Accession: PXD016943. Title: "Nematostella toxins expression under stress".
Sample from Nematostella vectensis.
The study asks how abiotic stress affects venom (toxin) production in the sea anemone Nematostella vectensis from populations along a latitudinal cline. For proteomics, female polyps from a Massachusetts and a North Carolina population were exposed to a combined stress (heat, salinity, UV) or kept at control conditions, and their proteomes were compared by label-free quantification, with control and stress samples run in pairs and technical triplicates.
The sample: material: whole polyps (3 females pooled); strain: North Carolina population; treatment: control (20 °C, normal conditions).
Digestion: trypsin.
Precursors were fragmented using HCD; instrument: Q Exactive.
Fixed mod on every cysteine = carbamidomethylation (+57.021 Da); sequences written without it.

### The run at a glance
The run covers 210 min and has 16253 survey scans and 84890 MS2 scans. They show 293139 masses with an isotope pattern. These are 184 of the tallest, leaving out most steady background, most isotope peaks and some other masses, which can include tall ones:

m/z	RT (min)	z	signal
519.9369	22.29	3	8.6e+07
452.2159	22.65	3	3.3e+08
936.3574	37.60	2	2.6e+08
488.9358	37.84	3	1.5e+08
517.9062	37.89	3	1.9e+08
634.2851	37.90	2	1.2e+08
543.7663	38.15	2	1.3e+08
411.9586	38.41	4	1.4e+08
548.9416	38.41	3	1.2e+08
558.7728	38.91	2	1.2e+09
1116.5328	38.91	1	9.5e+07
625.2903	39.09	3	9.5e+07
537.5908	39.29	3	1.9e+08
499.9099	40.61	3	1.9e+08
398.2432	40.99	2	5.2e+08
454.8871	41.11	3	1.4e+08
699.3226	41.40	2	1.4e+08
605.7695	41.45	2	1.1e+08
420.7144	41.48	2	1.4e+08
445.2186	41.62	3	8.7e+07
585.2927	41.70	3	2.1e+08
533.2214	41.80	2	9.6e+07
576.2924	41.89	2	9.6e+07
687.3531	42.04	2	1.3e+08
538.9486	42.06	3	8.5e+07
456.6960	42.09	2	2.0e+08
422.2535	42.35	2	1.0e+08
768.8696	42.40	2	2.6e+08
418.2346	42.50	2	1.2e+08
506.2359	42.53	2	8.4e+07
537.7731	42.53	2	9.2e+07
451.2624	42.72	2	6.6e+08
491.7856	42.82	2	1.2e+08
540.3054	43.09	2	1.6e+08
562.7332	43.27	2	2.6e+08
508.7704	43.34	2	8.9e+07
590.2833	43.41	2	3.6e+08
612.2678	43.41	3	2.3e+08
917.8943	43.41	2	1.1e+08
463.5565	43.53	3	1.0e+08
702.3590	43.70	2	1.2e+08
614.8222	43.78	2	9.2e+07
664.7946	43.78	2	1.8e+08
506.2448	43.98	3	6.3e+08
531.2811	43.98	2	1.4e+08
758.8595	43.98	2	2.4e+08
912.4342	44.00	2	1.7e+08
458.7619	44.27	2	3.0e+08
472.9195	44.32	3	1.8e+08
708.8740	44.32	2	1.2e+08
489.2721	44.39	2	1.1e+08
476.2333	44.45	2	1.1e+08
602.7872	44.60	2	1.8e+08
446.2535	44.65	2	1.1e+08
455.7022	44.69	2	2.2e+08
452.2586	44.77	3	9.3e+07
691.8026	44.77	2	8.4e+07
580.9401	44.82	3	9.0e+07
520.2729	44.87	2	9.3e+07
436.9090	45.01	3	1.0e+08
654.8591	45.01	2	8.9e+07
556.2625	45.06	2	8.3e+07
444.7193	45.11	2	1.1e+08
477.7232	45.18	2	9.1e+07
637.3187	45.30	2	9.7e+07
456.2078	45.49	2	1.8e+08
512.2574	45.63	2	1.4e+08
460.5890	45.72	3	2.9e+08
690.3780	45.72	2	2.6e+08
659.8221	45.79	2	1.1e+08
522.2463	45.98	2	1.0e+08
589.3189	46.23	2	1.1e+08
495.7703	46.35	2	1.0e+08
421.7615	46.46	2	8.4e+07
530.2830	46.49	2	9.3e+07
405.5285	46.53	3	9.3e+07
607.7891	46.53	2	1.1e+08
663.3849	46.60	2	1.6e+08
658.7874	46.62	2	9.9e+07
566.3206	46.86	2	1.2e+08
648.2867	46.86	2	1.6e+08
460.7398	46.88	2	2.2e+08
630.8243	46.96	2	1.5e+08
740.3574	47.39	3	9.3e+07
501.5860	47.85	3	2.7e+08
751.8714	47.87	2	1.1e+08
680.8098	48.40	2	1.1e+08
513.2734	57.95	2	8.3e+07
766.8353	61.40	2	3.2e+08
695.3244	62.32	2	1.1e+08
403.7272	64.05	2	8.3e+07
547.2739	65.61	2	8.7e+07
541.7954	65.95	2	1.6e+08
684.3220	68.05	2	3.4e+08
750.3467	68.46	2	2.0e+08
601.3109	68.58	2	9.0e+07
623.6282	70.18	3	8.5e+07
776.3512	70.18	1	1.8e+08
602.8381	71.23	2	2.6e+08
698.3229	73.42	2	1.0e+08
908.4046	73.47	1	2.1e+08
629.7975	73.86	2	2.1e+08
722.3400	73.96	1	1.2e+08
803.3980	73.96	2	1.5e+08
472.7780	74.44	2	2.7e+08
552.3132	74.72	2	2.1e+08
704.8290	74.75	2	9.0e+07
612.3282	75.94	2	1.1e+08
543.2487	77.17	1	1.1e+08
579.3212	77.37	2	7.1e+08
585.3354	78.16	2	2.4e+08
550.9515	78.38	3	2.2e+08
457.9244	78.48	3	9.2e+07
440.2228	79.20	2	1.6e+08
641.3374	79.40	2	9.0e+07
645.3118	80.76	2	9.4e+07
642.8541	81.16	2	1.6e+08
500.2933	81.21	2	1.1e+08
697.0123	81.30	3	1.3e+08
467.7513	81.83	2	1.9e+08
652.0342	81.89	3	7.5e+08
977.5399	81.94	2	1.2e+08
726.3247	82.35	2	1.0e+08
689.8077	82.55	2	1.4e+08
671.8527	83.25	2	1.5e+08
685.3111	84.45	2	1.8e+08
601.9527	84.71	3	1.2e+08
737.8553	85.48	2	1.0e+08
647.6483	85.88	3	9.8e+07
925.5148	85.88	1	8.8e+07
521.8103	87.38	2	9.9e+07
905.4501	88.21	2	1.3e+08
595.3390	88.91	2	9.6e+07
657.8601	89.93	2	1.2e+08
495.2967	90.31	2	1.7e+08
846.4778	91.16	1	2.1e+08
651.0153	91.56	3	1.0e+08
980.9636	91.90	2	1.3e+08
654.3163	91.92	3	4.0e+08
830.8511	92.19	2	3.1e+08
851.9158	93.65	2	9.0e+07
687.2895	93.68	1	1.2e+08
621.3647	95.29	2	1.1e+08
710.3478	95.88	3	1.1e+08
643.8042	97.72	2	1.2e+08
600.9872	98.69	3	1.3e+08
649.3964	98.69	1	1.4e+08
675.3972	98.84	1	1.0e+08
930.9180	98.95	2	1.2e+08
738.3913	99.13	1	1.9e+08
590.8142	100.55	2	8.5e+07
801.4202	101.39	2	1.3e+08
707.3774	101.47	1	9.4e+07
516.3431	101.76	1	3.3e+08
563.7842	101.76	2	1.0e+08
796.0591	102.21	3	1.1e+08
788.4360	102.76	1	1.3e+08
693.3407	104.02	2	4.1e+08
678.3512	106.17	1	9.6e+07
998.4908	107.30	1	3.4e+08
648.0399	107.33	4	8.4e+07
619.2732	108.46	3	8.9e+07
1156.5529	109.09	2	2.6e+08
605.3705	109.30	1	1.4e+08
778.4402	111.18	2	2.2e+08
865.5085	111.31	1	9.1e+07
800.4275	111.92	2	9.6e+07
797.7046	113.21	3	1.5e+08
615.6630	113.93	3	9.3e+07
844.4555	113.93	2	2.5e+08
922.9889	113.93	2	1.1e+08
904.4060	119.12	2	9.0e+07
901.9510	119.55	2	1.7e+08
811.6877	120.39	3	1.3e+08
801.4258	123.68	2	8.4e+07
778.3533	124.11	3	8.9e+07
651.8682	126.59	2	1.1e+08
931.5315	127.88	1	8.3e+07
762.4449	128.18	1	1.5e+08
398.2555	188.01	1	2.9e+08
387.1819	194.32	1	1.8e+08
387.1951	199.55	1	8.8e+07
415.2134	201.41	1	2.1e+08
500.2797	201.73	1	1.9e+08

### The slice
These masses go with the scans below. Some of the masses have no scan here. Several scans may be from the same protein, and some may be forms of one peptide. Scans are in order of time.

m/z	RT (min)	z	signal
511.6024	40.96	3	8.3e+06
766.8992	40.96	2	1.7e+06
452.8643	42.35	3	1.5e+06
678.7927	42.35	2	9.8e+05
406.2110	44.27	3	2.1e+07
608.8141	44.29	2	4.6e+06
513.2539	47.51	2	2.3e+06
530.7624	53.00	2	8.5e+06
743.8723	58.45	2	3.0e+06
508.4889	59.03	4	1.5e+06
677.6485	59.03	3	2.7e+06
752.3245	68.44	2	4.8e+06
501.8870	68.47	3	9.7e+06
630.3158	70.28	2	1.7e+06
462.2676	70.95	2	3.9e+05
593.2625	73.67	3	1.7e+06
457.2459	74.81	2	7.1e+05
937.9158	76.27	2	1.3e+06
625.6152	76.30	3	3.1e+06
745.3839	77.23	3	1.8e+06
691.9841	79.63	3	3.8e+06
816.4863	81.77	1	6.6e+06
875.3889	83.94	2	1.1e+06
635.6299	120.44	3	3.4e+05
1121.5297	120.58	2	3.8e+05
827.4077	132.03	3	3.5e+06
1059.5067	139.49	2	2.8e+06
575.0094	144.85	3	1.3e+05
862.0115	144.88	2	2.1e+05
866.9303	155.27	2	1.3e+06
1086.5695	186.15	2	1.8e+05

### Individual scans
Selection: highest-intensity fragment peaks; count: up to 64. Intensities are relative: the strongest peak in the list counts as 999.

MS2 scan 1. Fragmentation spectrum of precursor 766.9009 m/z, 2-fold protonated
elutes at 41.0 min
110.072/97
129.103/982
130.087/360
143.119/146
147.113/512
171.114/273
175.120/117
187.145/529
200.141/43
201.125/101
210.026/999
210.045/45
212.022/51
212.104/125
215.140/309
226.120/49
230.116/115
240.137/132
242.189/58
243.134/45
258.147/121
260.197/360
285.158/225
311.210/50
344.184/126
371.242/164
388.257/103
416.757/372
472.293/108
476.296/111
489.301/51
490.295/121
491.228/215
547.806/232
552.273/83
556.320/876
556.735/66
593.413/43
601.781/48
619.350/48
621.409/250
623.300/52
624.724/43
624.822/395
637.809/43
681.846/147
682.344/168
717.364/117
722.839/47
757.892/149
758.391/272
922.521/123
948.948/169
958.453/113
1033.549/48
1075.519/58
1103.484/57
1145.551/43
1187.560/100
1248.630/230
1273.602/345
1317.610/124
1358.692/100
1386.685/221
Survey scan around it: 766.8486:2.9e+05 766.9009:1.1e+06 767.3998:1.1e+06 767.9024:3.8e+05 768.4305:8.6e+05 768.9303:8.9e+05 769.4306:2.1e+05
Proposed sequence: VANPNDRNYTGALK 0.99
Source protein: Uncharacterized protein (NEMVEDRAFT_v1g243450, A7S7W7)
Fragment assignments:
- y1, 147.11
- y2, 260.20
- y4, 388.26
- y5, 489.30
- y8, 922.52
- y11, 1248.63
- y11^2+, 624.82
- y12^2+, 681.85
- y13^2+, 717.36
- b2, 171.11
- b3, 285.16
- b10, 1145.55
- b11^2+, 601.78
- b12, 1273.60
- b13, 1386.69
- y1-H2O, 129.10
- y1-NH3, 130.09
- y2-H2O, 242.19
- a2, 143.12
- a13, 1358.69
- p-H2O^2+, 757.89
- p-NH3^2+, 758.39
- internal-TGA-H2O, 212.10
- internal-TGA, 230.12
- y12^2+ isotope, 682.34

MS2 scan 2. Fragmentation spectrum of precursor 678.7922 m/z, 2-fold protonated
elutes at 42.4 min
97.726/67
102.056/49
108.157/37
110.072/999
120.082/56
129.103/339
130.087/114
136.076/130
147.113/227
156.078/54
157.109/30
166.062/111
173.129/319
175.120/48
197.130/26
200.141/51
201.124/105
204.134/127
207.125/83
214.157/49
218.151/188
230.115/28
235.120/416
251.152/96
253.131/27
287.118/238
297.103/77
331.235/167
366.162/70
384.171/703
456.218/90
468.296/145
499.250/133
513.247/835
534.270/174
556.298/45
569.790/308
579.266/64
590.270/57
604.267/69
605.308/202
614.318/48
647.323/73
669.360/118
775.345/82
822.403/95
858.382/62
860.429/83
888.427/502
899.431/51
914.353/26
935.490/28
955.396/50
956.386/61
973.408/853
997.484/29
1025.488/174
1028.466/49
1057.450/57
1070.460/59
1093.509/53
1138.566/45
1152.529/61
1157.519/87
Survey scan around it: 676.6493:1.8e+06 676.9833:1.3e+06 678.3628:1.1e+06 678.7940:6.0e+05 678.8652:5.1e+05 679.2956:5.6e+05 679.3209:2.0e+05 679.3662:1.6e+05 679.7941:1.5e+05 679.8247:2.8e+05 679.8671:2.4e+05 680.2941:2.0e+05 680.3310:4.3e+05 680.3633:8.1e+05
Proposed sequence: RPSDICEDPHM 0.99
Source protein: Uncharacterized protein (NEMVEDRAFT_v1g243450, A7S7W7)
Fragment assignments:
- y2, 287.12
- y3, 384.17
- b4, 456.22
- b7, 858.38
- b8, 973.41
- b9, 1070.46
- b10^2+, 604.27
- y3-H2O, 366.16
- b8-H2O, 955.40
- b8-NH3, 956.39
- E immonium, 102.06
- H immonium, 110.07

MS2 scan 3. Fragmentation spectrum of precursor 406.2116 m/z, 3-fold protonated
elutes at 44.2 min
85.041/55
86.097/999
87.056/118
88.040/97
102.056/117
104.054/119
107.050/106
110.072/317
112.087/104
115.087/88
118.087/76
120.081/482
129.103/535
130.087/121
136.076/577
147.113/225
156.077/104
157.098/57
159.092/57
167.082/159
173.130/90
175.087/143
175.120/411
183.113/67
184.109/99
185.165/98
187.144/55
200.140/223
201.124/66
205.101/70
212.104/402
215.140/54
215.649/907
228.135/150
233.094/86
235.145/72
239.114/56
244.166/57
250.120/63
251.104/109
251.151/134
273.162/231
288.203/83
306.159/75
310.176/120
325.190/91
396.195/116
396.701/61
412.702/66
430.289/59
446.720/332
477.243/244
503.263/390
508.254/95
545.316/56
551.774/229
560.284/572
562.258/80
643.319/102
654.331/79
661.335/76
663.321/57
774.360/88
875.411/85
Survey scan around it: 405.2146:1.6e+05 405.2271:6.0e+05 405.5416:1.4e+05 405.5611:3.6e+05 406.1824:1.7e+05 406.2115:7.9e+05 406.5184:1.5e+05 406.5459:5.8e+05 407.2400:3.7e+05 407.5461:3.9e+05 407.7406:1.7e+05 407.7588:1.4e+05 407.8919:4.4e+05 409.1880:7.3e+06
Proposed sequence: PNLTMDDVRR 0.99
Source protein: Uncharacterized protein (NEMVEDRAFT_v1g243450, A7S7W7)
Fragment assignments:
- y1, 175.12
- y3, 430.29
- y3^2+, 215.65
- y4, 545.32
- y4^2+, 273.16
- y6^2+, 396.20
- y7^2+, 446.72
- y8^2+, 503.26
- y9^2+, 560.28
- b2, 212.10
- b3, 325.19
- y5-NH3, 643.32
- y6-NH3, 774.36
- y7-NH3, 875.41
- y9-NH3^2+, 551.77
- a2, 184.11
- internal-LT-CO, 187.14
- internal-NL-CO, 200.14
- internal-LT, 215.14
- internal-NL, 228.14
- L/I immonium, 86.10
- N immonium, 87.06
- D immonium, 88.04
- M immonium, 104.05
- R-NH3 immonium, 112.09

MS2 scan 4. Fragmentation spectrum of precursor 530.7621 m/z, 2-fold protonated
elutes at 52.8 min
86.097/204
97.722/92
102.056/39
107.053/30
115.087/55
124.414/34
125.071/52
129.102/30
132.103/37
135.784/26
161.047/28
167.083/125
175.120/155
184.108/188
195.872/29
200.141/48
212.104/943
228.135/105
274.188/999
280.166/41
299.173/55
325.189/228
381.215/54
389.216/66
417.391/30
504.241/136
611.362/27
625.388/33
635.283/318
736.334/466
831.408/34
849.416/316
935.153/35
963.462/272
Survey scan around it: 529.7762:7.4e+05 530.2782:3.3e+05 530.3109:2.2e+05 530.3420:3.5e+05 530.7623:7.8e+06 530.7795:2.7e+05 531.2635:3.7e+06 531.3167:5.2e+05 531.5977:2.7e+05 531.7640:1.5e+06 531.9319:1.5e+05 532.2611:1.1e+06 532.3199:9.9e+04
Relative to scan 3, the neutral mass is about 156.10 Da lighter. Shared peaks include that scan's b2, b3 and y1. Moved by the same mass: scan 3's y3 to 274.19 (y2 here), y4 to 389.22 (y3 here).
Proposed sequence: PNLTMDDVR 0.99
Source protein: Uncharacterized protein (NEMVEDRAFT_v1g243450, A7S7W7)
Fragment assignments:
- y1, 175.12
- y2, 274.19
- y3, 389.22
- y4, 504.24
- y5, 635.28
- y6, 736.33
- y7, 849.42
- y8, 963.46
- b2, 212.10
- b3, 325.19
- y7-H2O, 831.41
- a2, 184.11
- internal-NL-CO, 200.14
- internal-NL, 228.14
- L/I immonium, 86.10

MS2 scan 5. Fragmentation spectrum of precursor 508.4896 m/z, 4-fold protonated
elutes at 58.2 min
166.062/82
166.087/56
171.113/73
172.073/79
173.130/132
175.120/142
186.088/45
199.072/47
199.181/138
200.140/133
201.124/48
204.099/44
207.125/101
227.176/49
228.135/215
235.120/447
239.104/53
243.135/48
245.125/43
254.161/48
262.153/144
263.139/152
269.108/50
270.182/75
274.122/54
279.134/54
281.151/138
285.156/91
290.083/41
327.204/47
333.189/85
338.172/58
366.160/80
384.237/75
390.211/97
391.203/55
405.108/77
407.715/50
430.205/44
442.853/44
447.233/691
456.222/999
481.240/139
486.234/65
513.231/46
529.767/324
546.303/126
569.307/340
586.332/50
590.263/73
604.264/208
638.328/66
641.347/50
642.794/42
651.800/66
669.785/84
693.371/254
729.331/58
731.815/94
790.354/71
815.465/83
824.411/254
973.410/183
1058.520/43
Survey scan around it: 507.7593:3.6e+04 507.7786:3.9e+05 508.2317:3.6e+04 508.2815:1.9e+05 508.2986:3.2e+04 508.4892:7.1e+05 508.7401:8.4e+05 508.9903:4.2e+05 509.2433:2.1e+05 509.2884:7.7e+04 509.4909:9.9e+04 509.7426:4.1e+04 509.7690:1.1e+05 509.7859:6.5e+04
Compared with scan 2, this peptide measures about 674.36 Da heavier. Shared peaks include that scan's b4, b8 and b10^2+. Moved by the same mass: that scan's y3 to 1058.52 (y10 here).
Proposed sequence: RPSDICEDPHMFVGGASR 0.99
Source protein: Uncharacterized protein (NEMVEDRAFT_v1g243450, A7S7W7)
Fragment assignments:
- y1, 175.12
- y2, 262.15
- y3, 333.19
- y4, 390.21
- y5, 447.23
- y6, 546.30
- y7, 693.37
- y8, 824.41
- y9^2+, 481.24
- y10, 1058.52
- y10^2+, 529.77
- y12^2+, 651.80
- y13^2+, 731.82
- b2, 254.16
- b4, 456.22
- b5, 569.31
- b5^2+, 285.16
- b6, 729.33
- b8, 973.41
- b10^2+, 604.26
- b11^2+, 669.79
- y2-NH3, 245.13
- y5-NH3, 430.21
- y12-H2O^2+, 642.79
- internal-GGA, 186.09
- internal-PH-CO, 207.13
- internal-PH, 235.12
- internal-HM, 269.11
- internal-IC, 274.12
- internal-CE, 290.08
- internal-PHM, 366.16
- internal-CED, 405.11
- internal-PHMF, 513.23

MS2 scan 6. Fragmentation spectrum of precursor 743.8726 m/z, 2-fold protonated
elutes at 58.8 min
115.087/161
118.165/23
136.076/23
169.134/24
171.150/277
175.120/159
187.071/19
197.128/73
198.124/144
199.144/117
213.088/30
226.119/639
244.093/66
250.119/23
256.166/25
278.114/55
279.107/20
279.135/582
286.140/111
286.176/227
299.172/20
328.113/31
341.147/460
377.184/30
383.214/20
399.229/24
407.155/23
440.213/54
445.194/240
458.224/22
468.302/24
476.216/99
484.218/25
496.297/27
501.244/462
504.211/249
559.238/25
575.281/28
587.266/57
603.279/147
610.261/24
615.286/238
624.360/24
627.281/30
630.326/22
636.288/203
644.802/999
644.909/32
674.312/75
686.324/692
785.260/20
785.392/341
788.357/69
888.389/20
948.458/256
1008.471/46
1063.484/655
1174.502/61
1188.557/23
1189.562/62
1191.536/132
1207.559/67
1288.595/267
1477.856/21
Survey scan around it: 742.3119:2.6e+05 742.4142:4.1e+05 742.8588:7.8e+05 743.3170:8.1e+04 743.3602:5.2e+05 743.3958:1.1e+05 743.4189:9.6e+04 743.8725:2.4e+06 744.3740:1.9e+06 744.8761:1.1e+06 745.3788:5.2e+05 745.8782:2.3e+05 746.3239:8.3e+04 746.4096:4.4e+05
Proposed sequence: VVPQDYVANPNDR 0.99
Source protein: Uncharacterized protein (NEMVEDRAFT_v1g243450, A7S7W7)
Fragment assignments:
- y1, 175.12
- y4, 501.24
- y5, 615.29
- y6, 686.32
- y7, 785.39
- y8, 948.46
- y9, 1063.48
- y10, 1191.54
- y11, 1288.60
- y11^2+, 644.80
- b2, 199.14
- y4-NH3, 484.22
- y10-H2O^2+, 587.27
- y11-NH3^2+, 636.29
- a2, 171.15
- internal-VP-CO, 169.13
- internal-VP, 197.13
- internal-PQ-CO, 198.12
- internal-PQ, 226.12
- internal-QD, 244.09
- internal-PQD, 341.15
- internal-QDY, 407.16
- internal-VPQD, 440.21
- internal-PQDY, 504.21
- internal-PQDYV, 603.28
- internal-PQDYVA, 674.31
- Y immonium, 136.08

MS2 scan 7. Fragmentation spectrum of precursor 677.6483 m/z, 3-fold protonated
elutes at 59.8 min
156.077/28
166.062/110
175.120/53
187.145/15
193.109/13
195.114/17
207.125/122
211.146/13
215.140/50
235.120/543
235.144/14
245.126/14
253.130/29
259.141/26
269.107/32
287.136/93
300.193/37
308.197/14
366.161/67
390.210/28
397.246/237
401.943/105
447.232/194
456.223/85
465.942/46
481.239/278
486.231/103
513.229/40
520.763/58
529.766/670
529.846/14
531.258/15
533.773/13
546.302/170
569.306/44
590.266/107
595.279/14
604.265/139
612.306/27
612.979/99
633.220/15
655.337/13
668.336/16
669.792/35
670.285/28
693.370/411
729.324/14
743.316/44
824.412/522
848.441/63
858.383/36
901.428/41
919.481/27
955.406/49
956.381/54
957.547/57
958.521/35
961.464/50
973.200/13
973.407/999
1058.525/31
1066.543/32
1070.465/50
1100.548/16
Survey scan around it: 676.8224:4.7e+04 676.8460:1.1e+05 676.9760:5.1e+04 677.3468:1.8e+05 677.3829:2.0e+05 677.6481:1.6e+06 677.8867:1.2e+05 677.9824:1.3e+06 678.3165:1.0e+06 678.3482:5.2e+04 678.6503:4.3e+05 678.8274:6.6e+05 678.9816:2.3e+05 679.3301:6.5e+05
Same neutral mass as scan 5, at another charge, but 2 min later. Shared peaks include scan 5's y4, y5, y6, y7, y8, y9^2+, y10 and y10^2+.
Proposed sequence: RPSDICEDPHMFVGGASR 0.99
Source protein: Uncharacterized protein (NEMVEDRAFT_v1g243450, A7S7W7)
Fragment assignments:
- y1, 175.12
- y4, 390.21
- y5, 447.23
- y6, 546.30
- y7, 693.37
- y8, 824.41
- y9, 961.46
- y9^2+, 481.24
- y10, 1058.53
- y10^2+, 529.77
- b4, 456.22
- b5, 569.31
- b7, 858.38
- b8, 973.41
- b9, 1070.47
- b10^2+, 604.27
- b12^2+, 743.32
- y2-NH3, 245.13
- y10-H2O^2+, 520.76
- b8-H2O, 955.41
- b8-NH3, 956.38
- internal-PH-CO, 207.13
- internal-PH, 235.12
- internal-HM, 269.11
- internal-PHM, 366.16
- internal-PHMF, 513.23

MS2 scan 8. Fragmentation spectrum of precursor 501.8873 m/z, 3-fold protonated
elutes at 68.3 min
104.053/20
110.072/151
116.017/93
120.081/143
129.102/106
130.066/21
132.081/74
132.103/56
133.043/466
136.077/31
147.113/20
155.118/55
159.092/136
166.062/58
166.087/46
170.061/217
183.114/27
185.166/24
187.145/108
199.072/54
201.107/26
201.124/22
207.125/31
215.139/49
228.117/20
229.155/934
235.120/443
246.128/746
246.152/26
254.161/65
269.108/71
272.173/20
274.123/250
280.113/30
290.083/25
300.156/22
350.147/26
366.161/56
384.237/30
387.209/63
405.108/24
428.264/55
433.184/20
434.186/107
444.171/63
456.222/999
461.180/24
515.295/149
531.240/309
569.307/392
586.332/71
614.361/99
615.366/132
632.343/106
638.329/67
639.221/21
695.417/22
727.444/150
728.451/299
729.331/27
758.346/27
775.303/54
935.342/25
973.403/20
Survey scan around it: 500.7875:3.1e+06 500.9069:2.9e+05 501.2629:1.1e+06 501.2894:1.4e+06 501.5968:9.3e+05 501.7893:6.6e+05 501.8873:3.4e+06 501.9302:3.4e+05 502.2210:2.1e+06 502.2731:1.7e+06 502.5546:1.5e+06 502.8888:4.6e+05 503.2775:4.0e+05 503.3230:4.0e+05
Compared with scan 2, the neutral mass is about 147.07 Da heavier. Recurring here: that scan's b4 and b8. Moved by the same mass: that scan's y2 to 434.19 (y3 here), y3 to 531.24 (y4 here).
Proposed sequence: RPSDICEDPHMF 0.99
Source protein: Uncharacterized protein (NEMVEDRAFT_v1g243450, A7S7W7)
Fragment assignments:
- y1, 166.09
- y3, 434.19
- y4, 531.24
- y6, 775.30
- y7, 935.34
- b2, 254.16
- b4, 456.22
- b5, 569.31
- b6, 729.33
- b8, 973.40
- internal-DPH, 350.15
- internal-PHM, 366.16
- internal-CED, 405.11
- M immonium, 104.05
- H immonium, 110.07
- F immonium, 120.08
- C(cam) immonium, 133.04

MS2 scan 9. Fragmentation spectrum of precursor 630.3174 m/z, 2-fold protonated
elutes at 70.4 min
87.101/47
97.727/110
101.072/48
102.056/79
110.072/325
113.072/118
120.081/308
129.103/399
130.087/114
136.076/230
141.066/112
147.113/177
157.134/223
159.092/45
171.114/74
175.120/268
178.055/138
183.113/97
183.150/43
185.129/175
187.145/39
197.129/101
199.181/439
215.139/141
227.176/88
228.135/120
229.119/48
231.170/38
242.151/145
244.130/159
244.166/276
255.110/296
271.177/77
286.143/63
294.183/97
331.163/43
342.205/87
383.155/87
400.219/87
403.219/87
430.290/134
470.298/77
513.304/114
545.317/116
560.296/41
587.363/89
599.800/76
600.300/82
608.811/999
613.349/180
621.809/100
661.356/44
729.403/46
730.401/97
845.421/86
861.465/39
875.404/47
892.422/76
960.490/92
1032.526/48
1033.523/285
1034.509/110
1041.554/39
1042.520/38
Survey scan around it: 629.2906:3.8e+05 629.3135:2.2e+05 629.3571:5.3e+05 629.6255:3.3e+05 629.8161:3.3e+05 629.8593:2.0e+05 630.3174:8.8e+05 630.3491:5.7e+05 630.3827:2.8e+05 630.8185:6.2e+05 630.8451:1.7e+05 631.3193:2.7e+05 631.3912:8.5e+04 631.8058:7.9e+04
Proposed sequence: [Carbamyl]-PNLTMDDVRR 0.40
Source protein: Uncharacterized protein (NEMVEDRAFT_v1g243450, A7S7W7), if the peptide is right
Fragment assignments:
- y1, 175.12
- y3, 430.29
- y4, 545.32
- b1, 141.07
- b2, 255.11
- y7-NH3, 875.40
- a1, 113.07

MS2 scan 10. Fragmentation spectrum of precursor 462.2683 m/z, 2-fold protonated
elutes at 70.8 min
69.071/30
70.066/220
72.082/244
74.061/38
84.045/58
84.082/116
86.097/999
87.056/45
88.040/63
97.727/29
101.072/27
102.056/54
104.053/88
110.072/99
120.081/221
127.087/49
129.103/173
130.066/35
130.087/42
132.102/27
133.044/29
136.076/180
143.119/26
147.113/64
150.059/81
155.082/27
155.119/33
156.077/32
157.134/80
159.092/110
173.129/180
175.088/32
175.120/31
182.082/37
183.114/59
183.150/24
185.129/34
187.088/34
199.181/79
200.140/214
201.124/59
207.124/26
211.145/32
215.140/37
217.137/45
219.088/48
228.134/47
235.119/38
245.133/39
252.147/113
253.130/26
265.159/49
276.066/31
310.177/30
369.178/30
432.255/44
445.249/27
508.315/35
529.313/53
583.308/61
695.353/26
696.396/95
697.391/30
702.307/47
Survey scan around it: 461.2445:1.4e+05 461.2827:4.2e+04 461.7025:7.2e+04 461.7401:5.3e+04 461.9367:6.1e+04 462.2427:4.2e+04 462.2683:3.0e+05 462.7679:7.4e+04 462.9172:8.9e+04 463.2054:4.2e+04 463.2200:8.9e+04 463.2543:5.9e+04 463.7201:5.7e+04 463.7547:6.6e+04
Proposed sequence: no confident match

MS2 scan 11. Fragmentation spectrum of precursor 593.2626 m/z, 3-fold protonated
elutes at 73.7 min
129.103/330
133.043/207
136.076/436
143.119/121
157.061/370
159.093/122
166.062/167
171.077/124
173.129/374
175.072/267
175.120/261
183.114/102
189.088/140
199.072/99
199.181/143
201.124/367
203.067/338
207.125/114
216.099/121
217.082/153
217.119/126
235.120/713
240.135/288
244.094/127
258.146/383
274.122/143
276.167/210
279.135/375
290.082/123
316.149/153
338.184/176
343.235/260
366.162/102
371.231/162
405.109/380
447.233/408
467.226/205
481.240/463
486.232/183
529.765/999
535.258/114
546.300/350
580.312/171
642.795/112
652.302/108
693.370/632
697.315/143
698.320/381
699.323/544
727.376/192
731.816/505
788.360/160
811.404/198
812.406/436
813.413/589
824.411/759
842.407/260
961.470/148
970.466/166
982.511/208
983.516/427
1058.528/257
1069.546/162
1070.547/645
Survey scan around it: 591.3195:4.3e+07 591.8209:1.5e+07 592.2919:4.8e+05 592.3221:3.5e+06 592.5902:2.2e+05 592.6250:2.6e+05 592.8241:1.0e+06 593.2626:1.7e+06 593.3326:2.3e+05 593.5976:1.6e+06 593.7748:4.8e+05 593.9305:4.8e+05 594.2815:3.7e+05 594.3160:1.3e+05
Compared with scan 7, the neutral mass is about 253.16 Da lighter. Shared peaks include scan 7's y5, y6, y7, y8, y9, y9^2+, y10 and y10^2+. Shifted by that mass: that scan's b4 to 203.07 (b2 here), b5 to 316.15 (b3 here).
Proposed sequence: SDICEDPHMFVGGASR 0.99
Source protein: Uncharacterized protein (NEMVEDRAFT_v1g243450, A7S7W7)
Fragment assignments:
- y1, 175.12
- y5, 447.23
- y6, 546.30
- y7, 693.37
- y8, 824.41
- y9, 961.47
- y9^2+, 481.24
- y10, 1058.53
- y10^2+, 529.77
- y13^2+, 731.82
- y14^2+, 788.36
- b2, 203.07
- b3, 316.15
- y7-H2O^2+, 338.18
- y12-H2O^2+, 642.80
- a2, 175.07
- internal-GAS, 216.10
- internal-PHM, 366.16
- internal-CED, 405.11
- C(cam) immonium, 133.04

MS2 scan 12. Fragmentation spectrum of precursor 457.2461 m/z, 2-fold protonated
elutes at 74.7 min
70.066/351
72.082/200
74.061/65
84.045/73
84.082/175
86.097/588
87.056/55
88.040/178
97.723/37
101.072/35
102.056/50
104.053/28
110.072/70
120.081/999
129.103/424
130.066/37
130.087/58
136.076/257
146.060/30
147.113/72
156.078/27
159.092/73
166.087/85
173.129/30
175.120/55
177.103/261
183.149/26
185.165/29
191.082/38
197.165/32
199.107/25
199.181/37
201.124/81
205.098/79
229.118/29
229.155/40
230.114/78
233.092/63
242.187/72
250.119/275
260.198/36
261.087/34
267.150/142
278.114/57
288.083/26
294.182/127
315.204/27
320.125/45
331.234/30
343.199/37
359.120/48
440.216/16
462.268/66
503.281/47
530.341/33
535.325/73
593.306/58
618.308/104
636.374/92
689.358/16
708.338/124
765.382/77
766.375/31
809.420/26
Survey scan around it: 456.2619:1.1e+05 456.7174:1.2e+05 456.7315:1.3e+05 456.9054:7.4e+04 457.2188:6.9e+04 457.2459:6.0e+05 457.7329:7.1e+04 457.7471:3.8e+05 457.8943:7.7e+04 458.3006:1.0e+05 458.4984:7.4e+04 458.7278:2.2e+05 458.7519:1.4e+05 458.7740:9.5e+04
Proposed sequence: NYTGALKF 0.30
Source protein: Uncharacterized protein (NEMVEDRAFT_v1g243450, A7S7W7), if the peptide is right
Fragment assignments:
- y1, 166.09
- y2, 294.18
- y5, 535.33
- y6, 636.37
- b2, 278.11
- b2-NH3, 261.09
- a1, 87.06
- a2, 250.12
- internal-TGA, 230.11
- internal-LK, 242.19
- internal-TGAL, 343.20
- T immonium, 74.06
- K-NH3 immonium, 84.08
- L/I immonium, 86.10
- F immonium, 120.08
- Y immonium, 136.08

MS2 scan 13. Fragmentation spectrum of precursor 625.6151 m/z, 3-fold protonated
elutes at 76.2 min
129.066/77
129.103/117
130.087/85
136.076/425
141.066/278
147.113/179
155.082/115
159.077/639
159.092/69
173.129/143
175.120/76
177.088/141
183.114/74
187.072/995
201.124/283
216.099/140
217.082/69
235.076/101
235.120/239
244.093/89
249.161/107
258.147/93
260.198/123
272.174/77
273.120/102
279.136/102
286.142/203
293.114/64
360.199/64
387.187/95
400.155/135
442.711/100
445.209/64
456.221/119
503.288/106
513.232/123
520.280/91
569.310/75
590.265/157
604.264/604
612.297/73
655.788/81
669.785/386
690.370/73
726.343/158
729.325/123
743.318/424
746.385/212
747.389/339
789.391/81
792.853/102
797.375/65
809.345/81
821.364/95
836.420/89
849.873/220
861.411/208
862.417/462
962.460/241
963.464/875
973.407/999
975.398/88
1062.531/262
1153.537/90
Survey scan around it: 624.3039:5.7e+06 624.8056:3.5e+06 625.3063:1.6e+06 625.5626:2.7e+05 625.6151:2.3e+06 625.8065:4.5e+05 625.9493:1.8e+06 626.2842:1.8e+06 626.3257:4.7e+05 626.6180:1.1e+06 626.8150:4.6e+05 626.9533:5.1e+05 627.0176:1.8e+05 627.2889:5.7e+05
Against scan 7, this peptide measures about 156.10 Da lighter. Recurring here: that scan's b4, b5, b8, b10^2+ and b12^2+.
Proposed sequence: RPSDICEDPHMFVGGAS 0.99
Source protein: Uncharacterized protein (NEMVEDRAFT_v1g243450, A7S7W7)
Fragment assignments:
- y2, 177.09
- b4, 456.22
- b5, 569.31
- b8, 973.41
- b10^2+, 604.26
- b11^2+, 669.79
- b12^2+, 743.32
- b13^2+, 792.85
- b14^2+, 821.36
- b15^2+, 849.87
- y2-H2O, 159.08
- y3-H2O, 216.10
- y4-H2O, 273.12
- y9-H2O^2+, 442.71
- internal-PHMF, 513.23
- internal-PHMFV, 612.30

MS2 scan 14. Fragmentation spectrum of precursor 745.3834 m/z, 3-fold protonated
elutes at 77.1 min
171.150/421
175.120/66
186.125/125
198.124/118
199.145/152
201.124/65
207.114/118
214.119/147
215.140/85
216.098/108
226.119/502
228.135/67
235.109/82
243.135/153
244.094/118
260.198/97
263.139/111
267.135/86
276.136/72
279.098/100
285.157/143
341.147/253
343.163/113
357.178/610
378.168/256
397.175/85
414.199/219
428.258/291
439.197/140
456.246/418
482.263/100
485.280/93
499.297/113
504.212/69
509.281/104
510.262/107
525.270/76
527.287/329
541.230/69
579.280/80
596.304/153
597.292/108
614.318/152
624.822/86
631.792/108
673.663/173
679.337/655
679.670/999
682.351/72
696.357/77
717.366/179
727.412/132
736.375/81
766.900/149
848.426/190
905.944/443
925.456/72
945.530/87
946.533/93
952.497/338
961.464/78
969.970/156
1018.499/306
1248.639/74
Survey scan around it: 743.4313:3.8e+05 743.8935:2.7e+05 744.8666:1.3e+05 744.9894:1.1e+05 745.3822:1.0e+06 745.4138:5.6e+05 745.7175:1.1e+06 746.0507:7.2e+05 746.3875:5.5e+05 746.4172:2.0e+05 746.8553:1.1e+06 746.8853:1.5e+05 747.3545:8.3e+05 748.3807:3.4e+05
Compared with scan 1, this peptide measures about 701.34 Da heavier. Shared peaks include that scan's y2, y11, y11^2+ and y13^2+.
Proposed sequence: VVPQDYVANPNDRNYTGALK 0.90
Source protein: Uncharacterized protein (NEMVEDRAFT_v1g243450, A7S7W7)
Fragment assignments:
- y2, 260.20
- y11, 1248.64
- y11^2+, 624.82
- y13^2+, 717.37
- y14^2+, 766.90
- y15^2+, 848.43
- y16^2+, 905.94
- y17^2+, 969.97
- y18^2+, 1018.50
- y18^3+, 679.34
- b2, 199.15
- y17-NH3^2+, 961.46
- a2, 171.15
- internal-VAN, 285.16
- internal-PQD, 341.15
- internal-DYV, 378.17
- internal-PQDY, 504.21
- y18^3+ isotope, 679.67

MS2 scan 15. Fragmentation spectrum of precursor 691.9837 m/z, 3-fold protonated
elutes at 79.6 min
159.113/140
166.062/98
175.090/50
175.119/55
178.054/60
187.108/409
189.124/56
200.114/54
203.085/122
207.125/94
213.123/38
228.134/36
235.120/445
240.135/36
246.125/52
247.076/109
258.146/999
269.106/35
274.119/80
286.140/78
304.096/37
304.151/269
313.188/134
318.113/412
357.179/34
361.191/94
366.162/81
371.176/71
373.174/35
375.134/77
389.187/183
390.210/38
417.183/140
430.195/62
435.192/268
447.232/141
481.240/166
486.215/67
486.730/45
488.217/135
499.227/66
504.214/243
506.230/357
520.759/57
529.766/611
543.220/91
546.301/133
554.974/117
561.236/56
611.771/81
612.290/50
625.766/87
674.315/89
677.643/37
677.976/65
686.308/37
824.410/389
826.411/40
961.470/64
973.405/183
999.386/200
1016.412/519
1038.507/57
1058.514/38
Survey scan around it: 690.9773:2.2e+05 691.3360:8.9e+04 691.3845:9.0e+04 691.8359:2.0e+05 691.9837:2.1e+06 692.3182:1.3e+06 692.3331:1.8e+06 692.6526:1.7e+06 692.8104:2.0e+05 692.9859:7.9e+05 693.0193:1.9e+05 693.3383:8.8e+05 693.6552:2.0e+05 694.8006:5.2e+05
Compared with scan 5, this peptide measures about 43.00 Da heavier. The peaks in common include scan 5's y1, y4, y5, y6, y8, y9^2+, y10 and y10^2+. Moved by the same mass, divided by the ion's charge: that scan's b4 to 499.23, b8 to 1016.41, b10^2+ to 625.77.
Proposed sequence: [Carbamyl]-RPSDICEDPHMFVGGASR 0.75
Source protein: Uncharacterized protein (NEMVEDRAFT_v1g243450, A7S7W7), if the peptide is right
Fragment assignments:
- y1, 175.12
- y4, 390.21
- y5, 447.23
- y6, 546.30
- y8, 824.41
- y9, 961.47
- y9^2+, 481.24
- y10, 1058.51
- y10^2+, 529.77
- b1, 200.11
- b4, 499.23
- b8, 1016.41
- b10^2+, 625.77
- y10-H2O^2+, 520.76
- b8-NH3, 999.39
- p-NH3^3+, 686.31
- internal-FVGG, 361.19
- internal-PHM, 366.16

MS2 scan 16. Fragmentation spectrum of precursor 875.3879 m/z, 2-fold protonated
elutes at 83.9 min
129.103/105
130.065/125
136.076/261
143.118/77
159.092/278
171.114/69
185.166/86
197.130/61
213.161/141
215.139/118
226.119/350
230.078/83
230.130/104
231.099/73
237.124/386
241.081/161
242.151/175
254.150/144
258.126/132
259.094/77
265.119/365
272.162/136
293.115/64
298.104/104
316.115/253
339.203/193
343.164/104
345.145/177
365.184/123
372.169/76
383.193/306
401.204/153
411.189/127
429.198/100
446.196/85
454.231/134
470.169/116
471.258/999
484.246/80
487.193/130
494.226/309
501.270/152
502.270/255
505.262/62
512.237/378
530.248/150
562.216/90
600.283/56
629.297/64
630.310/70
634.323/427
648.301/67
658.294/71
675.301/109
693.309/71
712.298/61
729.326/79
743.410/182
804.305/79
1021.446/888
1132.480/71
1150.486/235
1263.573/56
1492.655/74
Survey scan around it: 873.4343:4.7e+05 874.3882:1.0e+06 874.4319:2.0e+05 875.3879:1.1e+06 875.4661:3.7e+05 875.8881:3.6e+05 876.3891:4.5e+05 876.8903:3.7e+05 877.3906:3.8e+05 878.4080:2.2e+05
Proposed sequence: WANDLEPMCQATDAK 0.90
Source protein: EF-hand domain-containing protein (NEMVEDRAFT_v1g198827, A7RLF8)
Fragment assignments:
- y5, 505.26
- y9, 1021.45
- y10, 1150.49
- y11, 1263.57
- y13, 1492.66
- b2, 258.13
- b3, 372.17
- b4, 487.19
- b5, 600.28
- b6, 729.33
- y1-H2O, 129.10
- y10-H2O, 1132.48
- b4-NH3, 470.17
- b6-NH3, 712.30
- a2, 230.13
- internal-NDL, 343.16
- W immonium, 159.09

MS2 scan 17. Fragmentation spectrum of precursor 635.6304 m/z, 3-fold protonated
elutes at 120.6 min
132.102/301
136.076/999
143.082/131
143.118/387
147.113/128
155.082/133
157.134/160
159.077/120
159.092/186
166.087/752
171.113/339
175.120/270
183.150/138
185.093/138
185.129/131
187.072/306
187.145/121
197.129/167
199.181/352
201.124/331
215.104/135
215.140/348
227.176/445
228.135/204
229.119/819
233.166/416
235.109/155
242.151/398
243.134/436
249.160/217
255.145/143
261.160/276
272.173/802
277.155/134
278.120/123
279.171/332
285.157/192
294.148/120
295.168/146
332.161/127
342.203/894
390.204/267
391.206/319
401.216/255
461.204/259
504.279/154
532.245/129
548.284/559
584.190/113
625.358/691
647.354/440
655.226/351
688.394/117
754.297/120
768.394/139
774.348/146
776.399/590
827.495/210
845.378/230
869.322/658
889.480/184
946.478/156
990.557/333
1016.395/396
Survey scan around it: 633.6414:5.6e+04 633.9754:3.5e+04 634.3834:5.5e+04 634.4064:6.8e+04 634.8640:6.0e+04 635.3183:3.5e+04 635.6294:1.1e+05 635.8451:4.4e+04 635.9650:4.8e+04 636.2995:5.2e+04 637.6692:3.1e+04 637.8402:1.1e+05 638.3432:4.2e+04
Proposed sequence: HGNCDAVDFLEVFEPR 0.99
Source protein: CUB domain-containing protein (NEMVEDRAFT_v1g35437, A7S3E4)
Fragment assignments:
- y1, 175.12
- y2, 272.17
- y3, 401.22
- y4, 548.28
- y5, 647.35
- y6, 776.40
- y7, 889.48
- b5, 584.19
- b6, 655.23
- b7, 754.30
- b8, 869.32
- b9, 1016.40
- y2-NH3, 255.15
- internal-LEV, 342.20
- internal-FLE, 390.20

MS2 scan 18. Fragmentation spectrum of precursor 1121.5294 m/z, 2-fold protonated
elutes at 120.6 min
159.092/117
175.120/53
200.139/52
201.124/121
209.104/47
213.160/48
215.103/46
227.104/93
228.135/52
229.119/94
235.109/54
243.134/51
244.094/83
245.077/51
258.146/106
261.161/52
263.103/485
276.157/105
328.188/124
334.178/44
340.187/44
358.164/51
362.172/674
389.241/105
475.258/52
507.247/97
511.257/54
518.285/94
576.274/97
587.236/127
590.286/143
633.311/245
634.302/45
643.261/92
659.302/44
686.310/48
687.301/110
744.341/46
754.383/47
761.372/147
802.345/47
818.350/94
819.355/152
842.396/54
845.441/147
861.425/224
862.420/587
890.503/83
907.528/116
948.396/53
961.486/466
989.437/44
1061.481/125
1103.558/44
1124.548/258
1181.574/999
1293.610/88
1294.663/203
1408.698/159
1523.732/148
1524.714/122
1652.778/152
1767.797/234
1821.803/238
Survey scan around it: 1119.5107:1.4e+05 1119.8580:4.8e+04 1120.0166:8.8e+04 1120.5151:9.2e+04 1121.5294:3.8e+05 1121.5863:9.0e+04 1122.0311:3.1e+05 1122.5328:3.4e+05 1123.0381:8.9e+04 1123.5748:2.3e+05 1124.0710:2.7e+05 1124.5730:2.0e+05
Proposed sequence: FDVLDEDNLGYVTQDELEK 0.99
Source protein: EF-hand domain-containing protein (NEMVEDRAFT_v1g198827, A7RLF8)
Fragment assignments:
- y2, 276.16
- y3, 389.24
- y4, 518.29
- y5, 633.31
- y6, 761.37
- y7, 862.42
- y8, 961.49
- y9, 1124.55
- y10, 1181.57
- y11, 1294.66
- y12, 1408.70
- y13, 1523.73
- y14, 1652.78
- y15, 1767.80
- b2, 263.10
- b3, 362.17
- b4, 475.26
- b5, 590.29
- b8, 948.40
- b9, 1061.48
- y2-H2O, 258.15
- y6-NH3, 744.34
- a2, 235.11
- a3, 334.18
- internal-NL-CO, 200.14
- internal-VT, 201.12
- internal-VL, 213.16
- internal-DV, 215.10
- internal-NL, 228.14
- internal-LD, 229.12
- internal-EL, 243.13
- internal-QD, 244.09
- internal-DE, 245.08
- internal-DVL, 328.19
- internal-LDE, 358.16

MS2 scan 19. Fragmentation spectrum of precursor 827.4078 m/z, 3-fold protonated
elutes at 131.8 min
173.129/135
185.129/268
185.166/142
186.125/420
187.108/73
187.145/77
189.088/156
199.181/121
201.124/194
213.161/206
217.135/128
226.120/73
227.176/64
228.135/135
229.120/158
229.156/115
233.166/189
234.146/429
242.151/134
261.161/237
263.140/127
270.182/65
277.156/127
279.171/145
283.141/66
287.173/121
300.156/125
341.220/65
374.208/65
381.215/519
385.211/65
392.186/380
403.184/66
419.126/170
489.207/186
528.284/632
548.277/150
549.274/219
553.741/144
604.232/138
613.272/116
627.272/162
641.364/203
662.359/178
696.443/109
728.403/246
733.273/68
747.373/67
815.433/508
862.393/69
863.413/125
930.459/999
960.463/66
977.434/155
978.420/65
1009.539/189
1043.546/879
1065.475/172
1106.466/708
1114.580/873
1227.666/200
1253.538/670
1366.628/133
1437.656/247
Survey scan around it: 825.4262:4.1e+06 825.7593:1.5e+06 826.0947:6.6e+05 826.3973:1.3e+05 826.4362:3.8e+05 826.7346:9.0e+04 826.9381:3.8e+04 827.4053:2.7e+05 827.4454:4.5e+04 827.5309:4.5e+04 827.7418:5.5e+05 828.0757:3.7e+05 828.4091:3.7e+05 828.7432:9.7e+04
Proposed sequence: STGKPFEDDEFLAIDSSIFFSK 0.99
Source protein: Uncharacterized protein (NEMVEDRAFT_v1g243450, A7S7W7)
Fragment assignments:
- y2, 234.15
- y3, 381.22
- y4, 528.28
- y5, 641.36
- y6, 728.40
- y7, 815.43
- y8, 930.46
- y9, 1043.55
- y10, 1114.58
- y11, 1227.67
- b2, 189.09
- b4, 374.21
- b7, 747.37
- b8, 862.39
- b9, 977.43
- b10, 1106.47
- b10^2+, 553.74
- b11, 1253.54
- b11^2+, 627.27
- b12, 1366.63
- b13, 1437.66
- y10-NH3^2+, 549.27
- internal-SI-CO, 173.13
- internal-LA, 185.13
- internal-GK, 186.13
- internal-SI, 201.12
- internal-ID, 229.12
- internal-FL-CO, 233.17
- internal-FL, 261.16
- internal-TGK, 287.17
- internal-AID, 300.16
- internal-IDSS, 403.18
- internal-PFEDD, 604.23
- internal-PFEDDE, 733.27

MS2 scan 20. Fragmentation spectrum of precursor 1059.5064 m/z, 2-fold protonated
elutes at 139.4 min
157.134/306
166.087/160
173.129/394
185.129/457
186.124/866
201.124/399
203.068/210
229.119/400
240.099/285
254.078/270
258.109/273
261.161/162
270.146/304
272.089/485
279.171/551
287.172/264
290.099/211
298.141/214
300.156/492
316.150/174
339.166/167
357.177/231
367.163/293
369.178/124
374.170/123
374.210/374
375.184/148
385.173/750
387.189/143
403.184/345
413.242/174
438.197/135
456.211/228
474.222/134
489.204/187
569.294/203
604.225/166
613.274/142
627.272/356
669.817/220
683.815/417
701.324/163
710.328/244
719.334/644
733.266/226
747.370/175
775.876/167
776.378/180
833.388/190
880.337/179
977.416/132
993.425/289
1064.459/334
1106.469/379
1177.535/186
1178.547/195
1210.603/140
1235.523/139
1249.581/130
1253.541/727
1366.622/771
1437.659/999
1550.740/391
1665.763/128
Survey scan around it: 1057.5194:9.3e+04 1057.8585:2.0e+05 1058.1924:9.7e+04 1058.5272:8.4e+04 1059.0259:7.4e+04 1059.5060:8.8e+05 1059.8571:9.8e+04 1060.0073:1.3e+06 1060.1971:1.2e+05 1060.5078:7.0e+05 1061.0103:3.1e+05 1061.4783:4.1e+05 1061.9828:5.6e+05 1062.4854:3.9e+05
Compared with scan 19, this peptide measures about 362.20 Da lighter. The peaks in common include that scan's b7, b9, b10, b11, b11^2+, b12 and b13. Shifted by that mass: that scan's y4 to 166.09 (y1 here).
Proposed sequence: STGKPFEDDEFLAIDSSIF 0.99
Source protein: Uncharacterized protein (NEMVEDRAFT_v1g243450, A7S7W7)
Fragment assignments:
- y1, 166.09
- y2, 279.17
- b7, 747.37
- b9, 977.42
- b10, 1106.47
- b11, 1253.54
- b11^2+, 627.27
- b12, 1366.62
- b12^2+, 683.82
- b13, 1437.66
- b13^2+, 719.33
- b14, 1550.74
- b14^2+, 775.88
- b15, 1665.76
- b15^2+, 833.39
- y2-H2O, 261.16
- b4-NH3, 357.18
- b11-H2O, 1235.52
- b13-H2O^2+, 710.33
- internal-DSS-H2O, 272.09
- internal-TGK, 287.17
- internal-DSS, 290.10
- internal-IDS-H2O, 298.14
- internal-AID, 300.16
- internal-IDS, 316.15
- internal-PFE, 374.17
- internal-AIDS, 387.19
- internal-IDSS, 403.18
- internal-LAID, 413.24
- internal-PFEDD, 604.23
- internal-PFEDDE, 733.27
- b14^2+ isotope, 776.38

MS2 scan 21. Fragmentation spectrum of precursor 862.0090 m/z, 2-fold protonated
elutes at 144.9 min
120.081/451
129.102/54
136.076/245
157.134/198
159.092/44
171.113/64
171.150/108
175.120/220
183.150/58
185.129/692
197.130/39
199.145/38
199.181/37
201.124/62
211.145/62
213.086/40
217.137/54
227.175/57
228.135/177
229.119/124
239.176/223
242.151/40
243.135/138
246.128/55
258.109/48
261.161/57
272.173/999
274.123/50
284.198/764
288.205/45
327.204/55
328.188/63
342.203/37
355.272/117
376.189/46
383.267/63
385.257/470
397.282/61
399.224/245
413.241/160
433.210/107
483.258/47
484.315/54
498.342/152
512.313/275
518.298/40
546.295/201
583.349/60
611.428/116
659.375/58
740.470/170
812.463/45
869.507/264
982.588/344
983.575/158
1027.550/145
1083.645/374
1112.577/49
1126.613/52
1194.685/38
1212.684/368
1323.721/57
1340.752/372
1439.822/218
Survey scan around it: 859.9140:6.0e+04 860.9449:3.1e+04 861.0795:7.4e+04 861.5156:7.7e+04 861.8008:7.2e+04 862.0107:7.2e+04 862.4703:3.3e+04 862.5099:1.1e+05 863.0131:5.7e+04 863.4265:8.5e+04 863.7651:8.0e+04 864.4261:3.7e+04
Proposed sequence: LAVVQETLEELLIPR 0.99
Source protein: Uncharacterized protein (NEMVEDRAFT_v1g188080, A7SC73)
Fragment assignments:
- y1, 175.12
- y2, 272.17
- y3, 385.26
- y4, 498.34
- y5, 611.43
- y6, 740.47
- y7, 869.51
- y8, 982.59
- y9, 1083.65
- y10, 1212.68
- y11, 1340.75
- y12, 1439.82
- b2, 185.13
- b3, 284.20
- b4, 383.27
- b10, 1112.58
- y10-H2O, 1194.69
- y11-NH3, 1323.72
- a2, 157.13
- a4, 355.27
- internal-AV, 171.11
- internal-VV-CO, 171.15
- internal-IP-CO, 183.15
- internal-VV, 199.15
- internal-LL-CO, 199.18
- internal-IP, 211.15
- internal-LL, 227.18
- internal-VQ, 228.14
- internal-LE, 243.14
- internal-QE, 258.11
- internal-VVQ, 327.20

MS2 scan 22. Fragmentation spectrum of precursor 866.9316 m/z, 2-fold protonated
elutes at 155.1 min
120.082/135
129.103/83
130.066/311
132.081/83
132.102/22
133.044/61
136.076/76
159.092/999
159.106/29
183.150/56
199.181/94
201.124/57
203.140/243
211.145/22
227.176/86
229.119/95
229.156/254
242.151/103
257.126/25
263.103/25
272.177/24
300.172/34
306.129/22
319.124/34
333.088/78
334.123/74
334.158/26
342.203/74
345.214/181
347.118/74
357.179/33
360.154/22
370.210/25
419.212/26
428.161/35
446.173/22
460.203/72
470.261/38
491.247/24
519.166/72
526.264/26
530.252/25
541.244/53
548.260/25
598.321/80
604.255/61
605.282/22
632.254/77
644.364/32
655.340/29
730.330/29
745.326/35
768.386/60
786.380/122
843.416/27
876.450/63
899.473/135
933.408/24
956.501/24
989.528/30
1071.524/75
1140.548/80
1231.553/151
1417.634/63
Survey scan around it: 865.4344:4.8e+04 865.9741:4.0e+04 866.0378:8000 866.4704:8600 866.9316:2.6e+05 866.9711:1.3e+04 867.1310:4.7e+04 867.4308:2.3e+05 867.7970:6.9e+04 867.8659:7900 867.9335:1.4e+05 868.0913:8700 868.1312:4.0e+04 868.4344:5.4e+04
Proposed sequence: LDIQQGMLGDCWLLA 0.99
Source protein: Uncharacterized protein (NEMVEDRAFT_v1g243450, A7S7W7)
Fragment assignments:
- y2, 203.14
- b2, 229.12
- b3, 342.20
- b4, 470.26
- b5, 598.32
- b6, 655.34
- b7, 786.38
- b8, 899.47
- b9, 956.50
- b10, 1071.52
- b11, 1231.55
- b12, 1417.63
- b7-H2O, 768.39
- a2, 201.12
- internal-LL-CO, 199.18
- internal-LL, 227.18
- internal-IQ, 242.15
- internal-QQ, 257.13
- internal-WL-CO, 272.18
- internal-WL, 300.17
- internal-CW-CO, 319.12
- internal-GDC, 333.09
- internal-CW, 347.12
- internal-DIQ, 357.18
- internal-IQQ, 370.21
- internal-LGDC, 446.17
- internal-CWL, 460.20
- internal-GDCW, 519.17
- C(cam) immonium, 133.04
- W immonium, 159.09

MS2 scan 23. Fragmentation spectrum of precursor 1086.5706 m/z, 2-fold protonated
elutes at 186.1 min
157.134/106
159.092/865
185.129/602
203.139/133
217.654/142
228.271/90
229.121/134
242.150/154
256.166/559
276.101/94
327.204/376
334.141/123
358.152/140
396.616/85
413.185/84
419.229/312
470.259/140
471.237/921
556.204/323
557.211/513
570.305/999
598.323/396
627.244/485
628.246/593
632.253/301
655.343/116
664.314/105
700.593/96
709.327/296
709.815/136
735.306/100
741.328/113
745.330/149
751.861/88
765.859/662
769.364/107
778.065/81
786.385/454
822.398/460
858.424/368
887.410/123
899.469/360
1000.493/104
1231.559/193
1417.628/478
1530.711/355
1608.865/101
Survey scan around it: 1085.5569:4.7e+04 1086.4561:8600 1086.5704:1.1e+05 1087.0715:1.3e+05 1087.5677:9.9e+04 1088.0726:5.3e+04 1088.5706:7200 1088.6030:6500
Against scan 22, the neutral mass is about 439.28 Da heavier. The peaks in common include that scan's b2, b4, b5, b6, b7, b8, b11 and b12.
Proposed sequence: LDIQQGMLGDCWLLAAIAAL 0.99
Source protein: Uncharacterized protein (NEMVEDRAFT_v1g243450, A7S7W7)
Fragment assignments:
- y2, 203.14
- b2, 229.12
- b4, 470.26
- b5, 598.32
- b6, 655.34
- b7, 786.39
- b8, 899.47
- b11, 1231.56
- b12, 1417.63
- b13, 1530.71
- y2-H2O, 185.13
- y3-H2O, 256.17
- b7-NH3, 769.36
- internal-AAIA, 327.20
- W immonium, 159.09

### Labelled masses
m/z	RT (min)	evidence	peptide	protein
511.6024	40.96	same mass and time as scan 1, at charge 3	VANPNDRNYTGALK	Uncharacterized protein (A7S7W7)
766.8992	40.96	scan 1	VANPNDRNYTGALK	Uncharacterized protein (A7S7W7)
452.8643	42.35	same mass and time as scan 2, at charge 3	RPSDICEDPHM	Uncharacterized protein (A7S7W7)
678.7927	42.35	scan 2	RPSDICEDPHM	Uncharacterized protein (A7S7W7)
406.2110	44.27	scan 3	PNLTMDDVRR	Uncharacterized protein (A7S7W7)
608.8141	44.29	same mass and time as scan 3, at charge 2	PNLTMDDVRR	Uncharacterized protein (A7S7W7)
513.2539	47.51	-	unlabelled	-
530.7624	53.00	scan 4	PNLTMDDVR	Uncharacterized protein (A7S7W7)
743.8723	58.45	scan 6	VVPQDYVANPNDR	Uncharacterized protein (A7S7W7)
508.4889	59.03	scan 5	RPSDICEDPHMFVGGASR	Uncharacterized protein (A7S7W7)
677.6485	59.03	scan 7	RPSDICEDPHMFVGGASR	Uncharacterized protein (A7S7W7)
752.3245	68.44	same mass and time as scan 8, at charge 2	RPSDICEDPHMF	Uncharacterized protein (A7S7W7)
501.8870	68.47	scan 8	RPSDICEDPHMF	Uncharacterized protein (A7S7W7)
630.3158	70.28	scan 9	[Carbamyl]-PNLTMDDVRR (only a guess)	Uncharacterized protein (A7S7W7), if the peptide is right
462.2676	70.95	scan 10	unlabelled	-
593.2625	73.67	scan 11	SDICEDPHMFVGGASR	Uncharacterized protein (A7S7W7)
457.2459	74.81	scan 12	NYTGALKF (only a guess)	Uncharacterized protein (A7S7W7), if the peptide is right
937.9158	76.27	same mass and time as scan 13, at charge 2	RPSDICEDPHMFVGGAS	Uncharacterized protein (A7S7W7)
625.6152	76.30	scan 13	RPSDICEDPHMFVGGAS	Uncharacterized protein (A7S7W7)
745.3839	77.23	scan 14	VVPQDYVANPNDRNYTGALK	Uncharacterized protein (A7S7W7)
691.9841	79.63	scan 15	[Carbamyl]-RPSDICEDPHMFVGGASR (uncertain)	Uncharacterized protein (A7S7W7), if the peptide is right
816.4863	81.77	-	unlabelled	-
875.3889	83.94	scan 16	WANDLEPMCQATDAK	EF-hand domain-containing protein (A7RLF8)
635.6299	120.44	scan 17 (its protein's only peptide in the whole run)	HGNCDAVDFLEVFEPR	CUB domain-containing protein (A7S3E4) (rests on one peptide)
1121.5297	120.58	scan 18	FDVLDEDNLGYVTQDELEK	EF-hand domain-containing protein (A7RLF8)
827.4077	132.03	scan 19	STGKPFEDDEFLAIDSSIFFSK	Uncharacterized protein (A7S7W7)
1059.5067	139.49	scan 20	STGKPFEDDEFLAIDSSIF	Uncharacterized protein (A7S7W7)
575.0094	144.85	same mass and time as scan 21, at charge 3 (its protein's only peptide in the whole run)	LAVVQETLEELLIPR	Uncharacterized protein (A7SC73) (rests on one peptide)
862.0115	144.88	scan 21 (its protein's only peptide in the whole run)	LAVVQETLEELLIPR	Uncharacterized protein (A7SC73) (rests on one peptide)
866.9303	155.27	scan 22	LDIQQGMLGDCWLLA	Uncharacterized protein (A7S7W7)
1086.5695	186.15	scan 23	LDIQQGMLGDCWLLAAIAAL	Uncharacterized protein (A7S7W7)

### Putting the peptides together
- Scans 1, 2, 3, 4, 5, 6, 7, 8, 11, 13, 14, 19, 20, 22 and 23: 14 peptides of Uncharacterized protein (NEMVEDRAFT_v1g243450, A7S7W7). These scans cover residues 2-11, 15-36, 46-83 and 93-112 of its 678 residues. Scans 9, 12 and 15 may belong here too.
- Scans 16 and 18: 2 peptides of EF-hand domain-containing protein (NEMVEDRAFT_v1g198827, A7RLF8). These scans cover residues 38-52 and 111-129 of its 188 residues.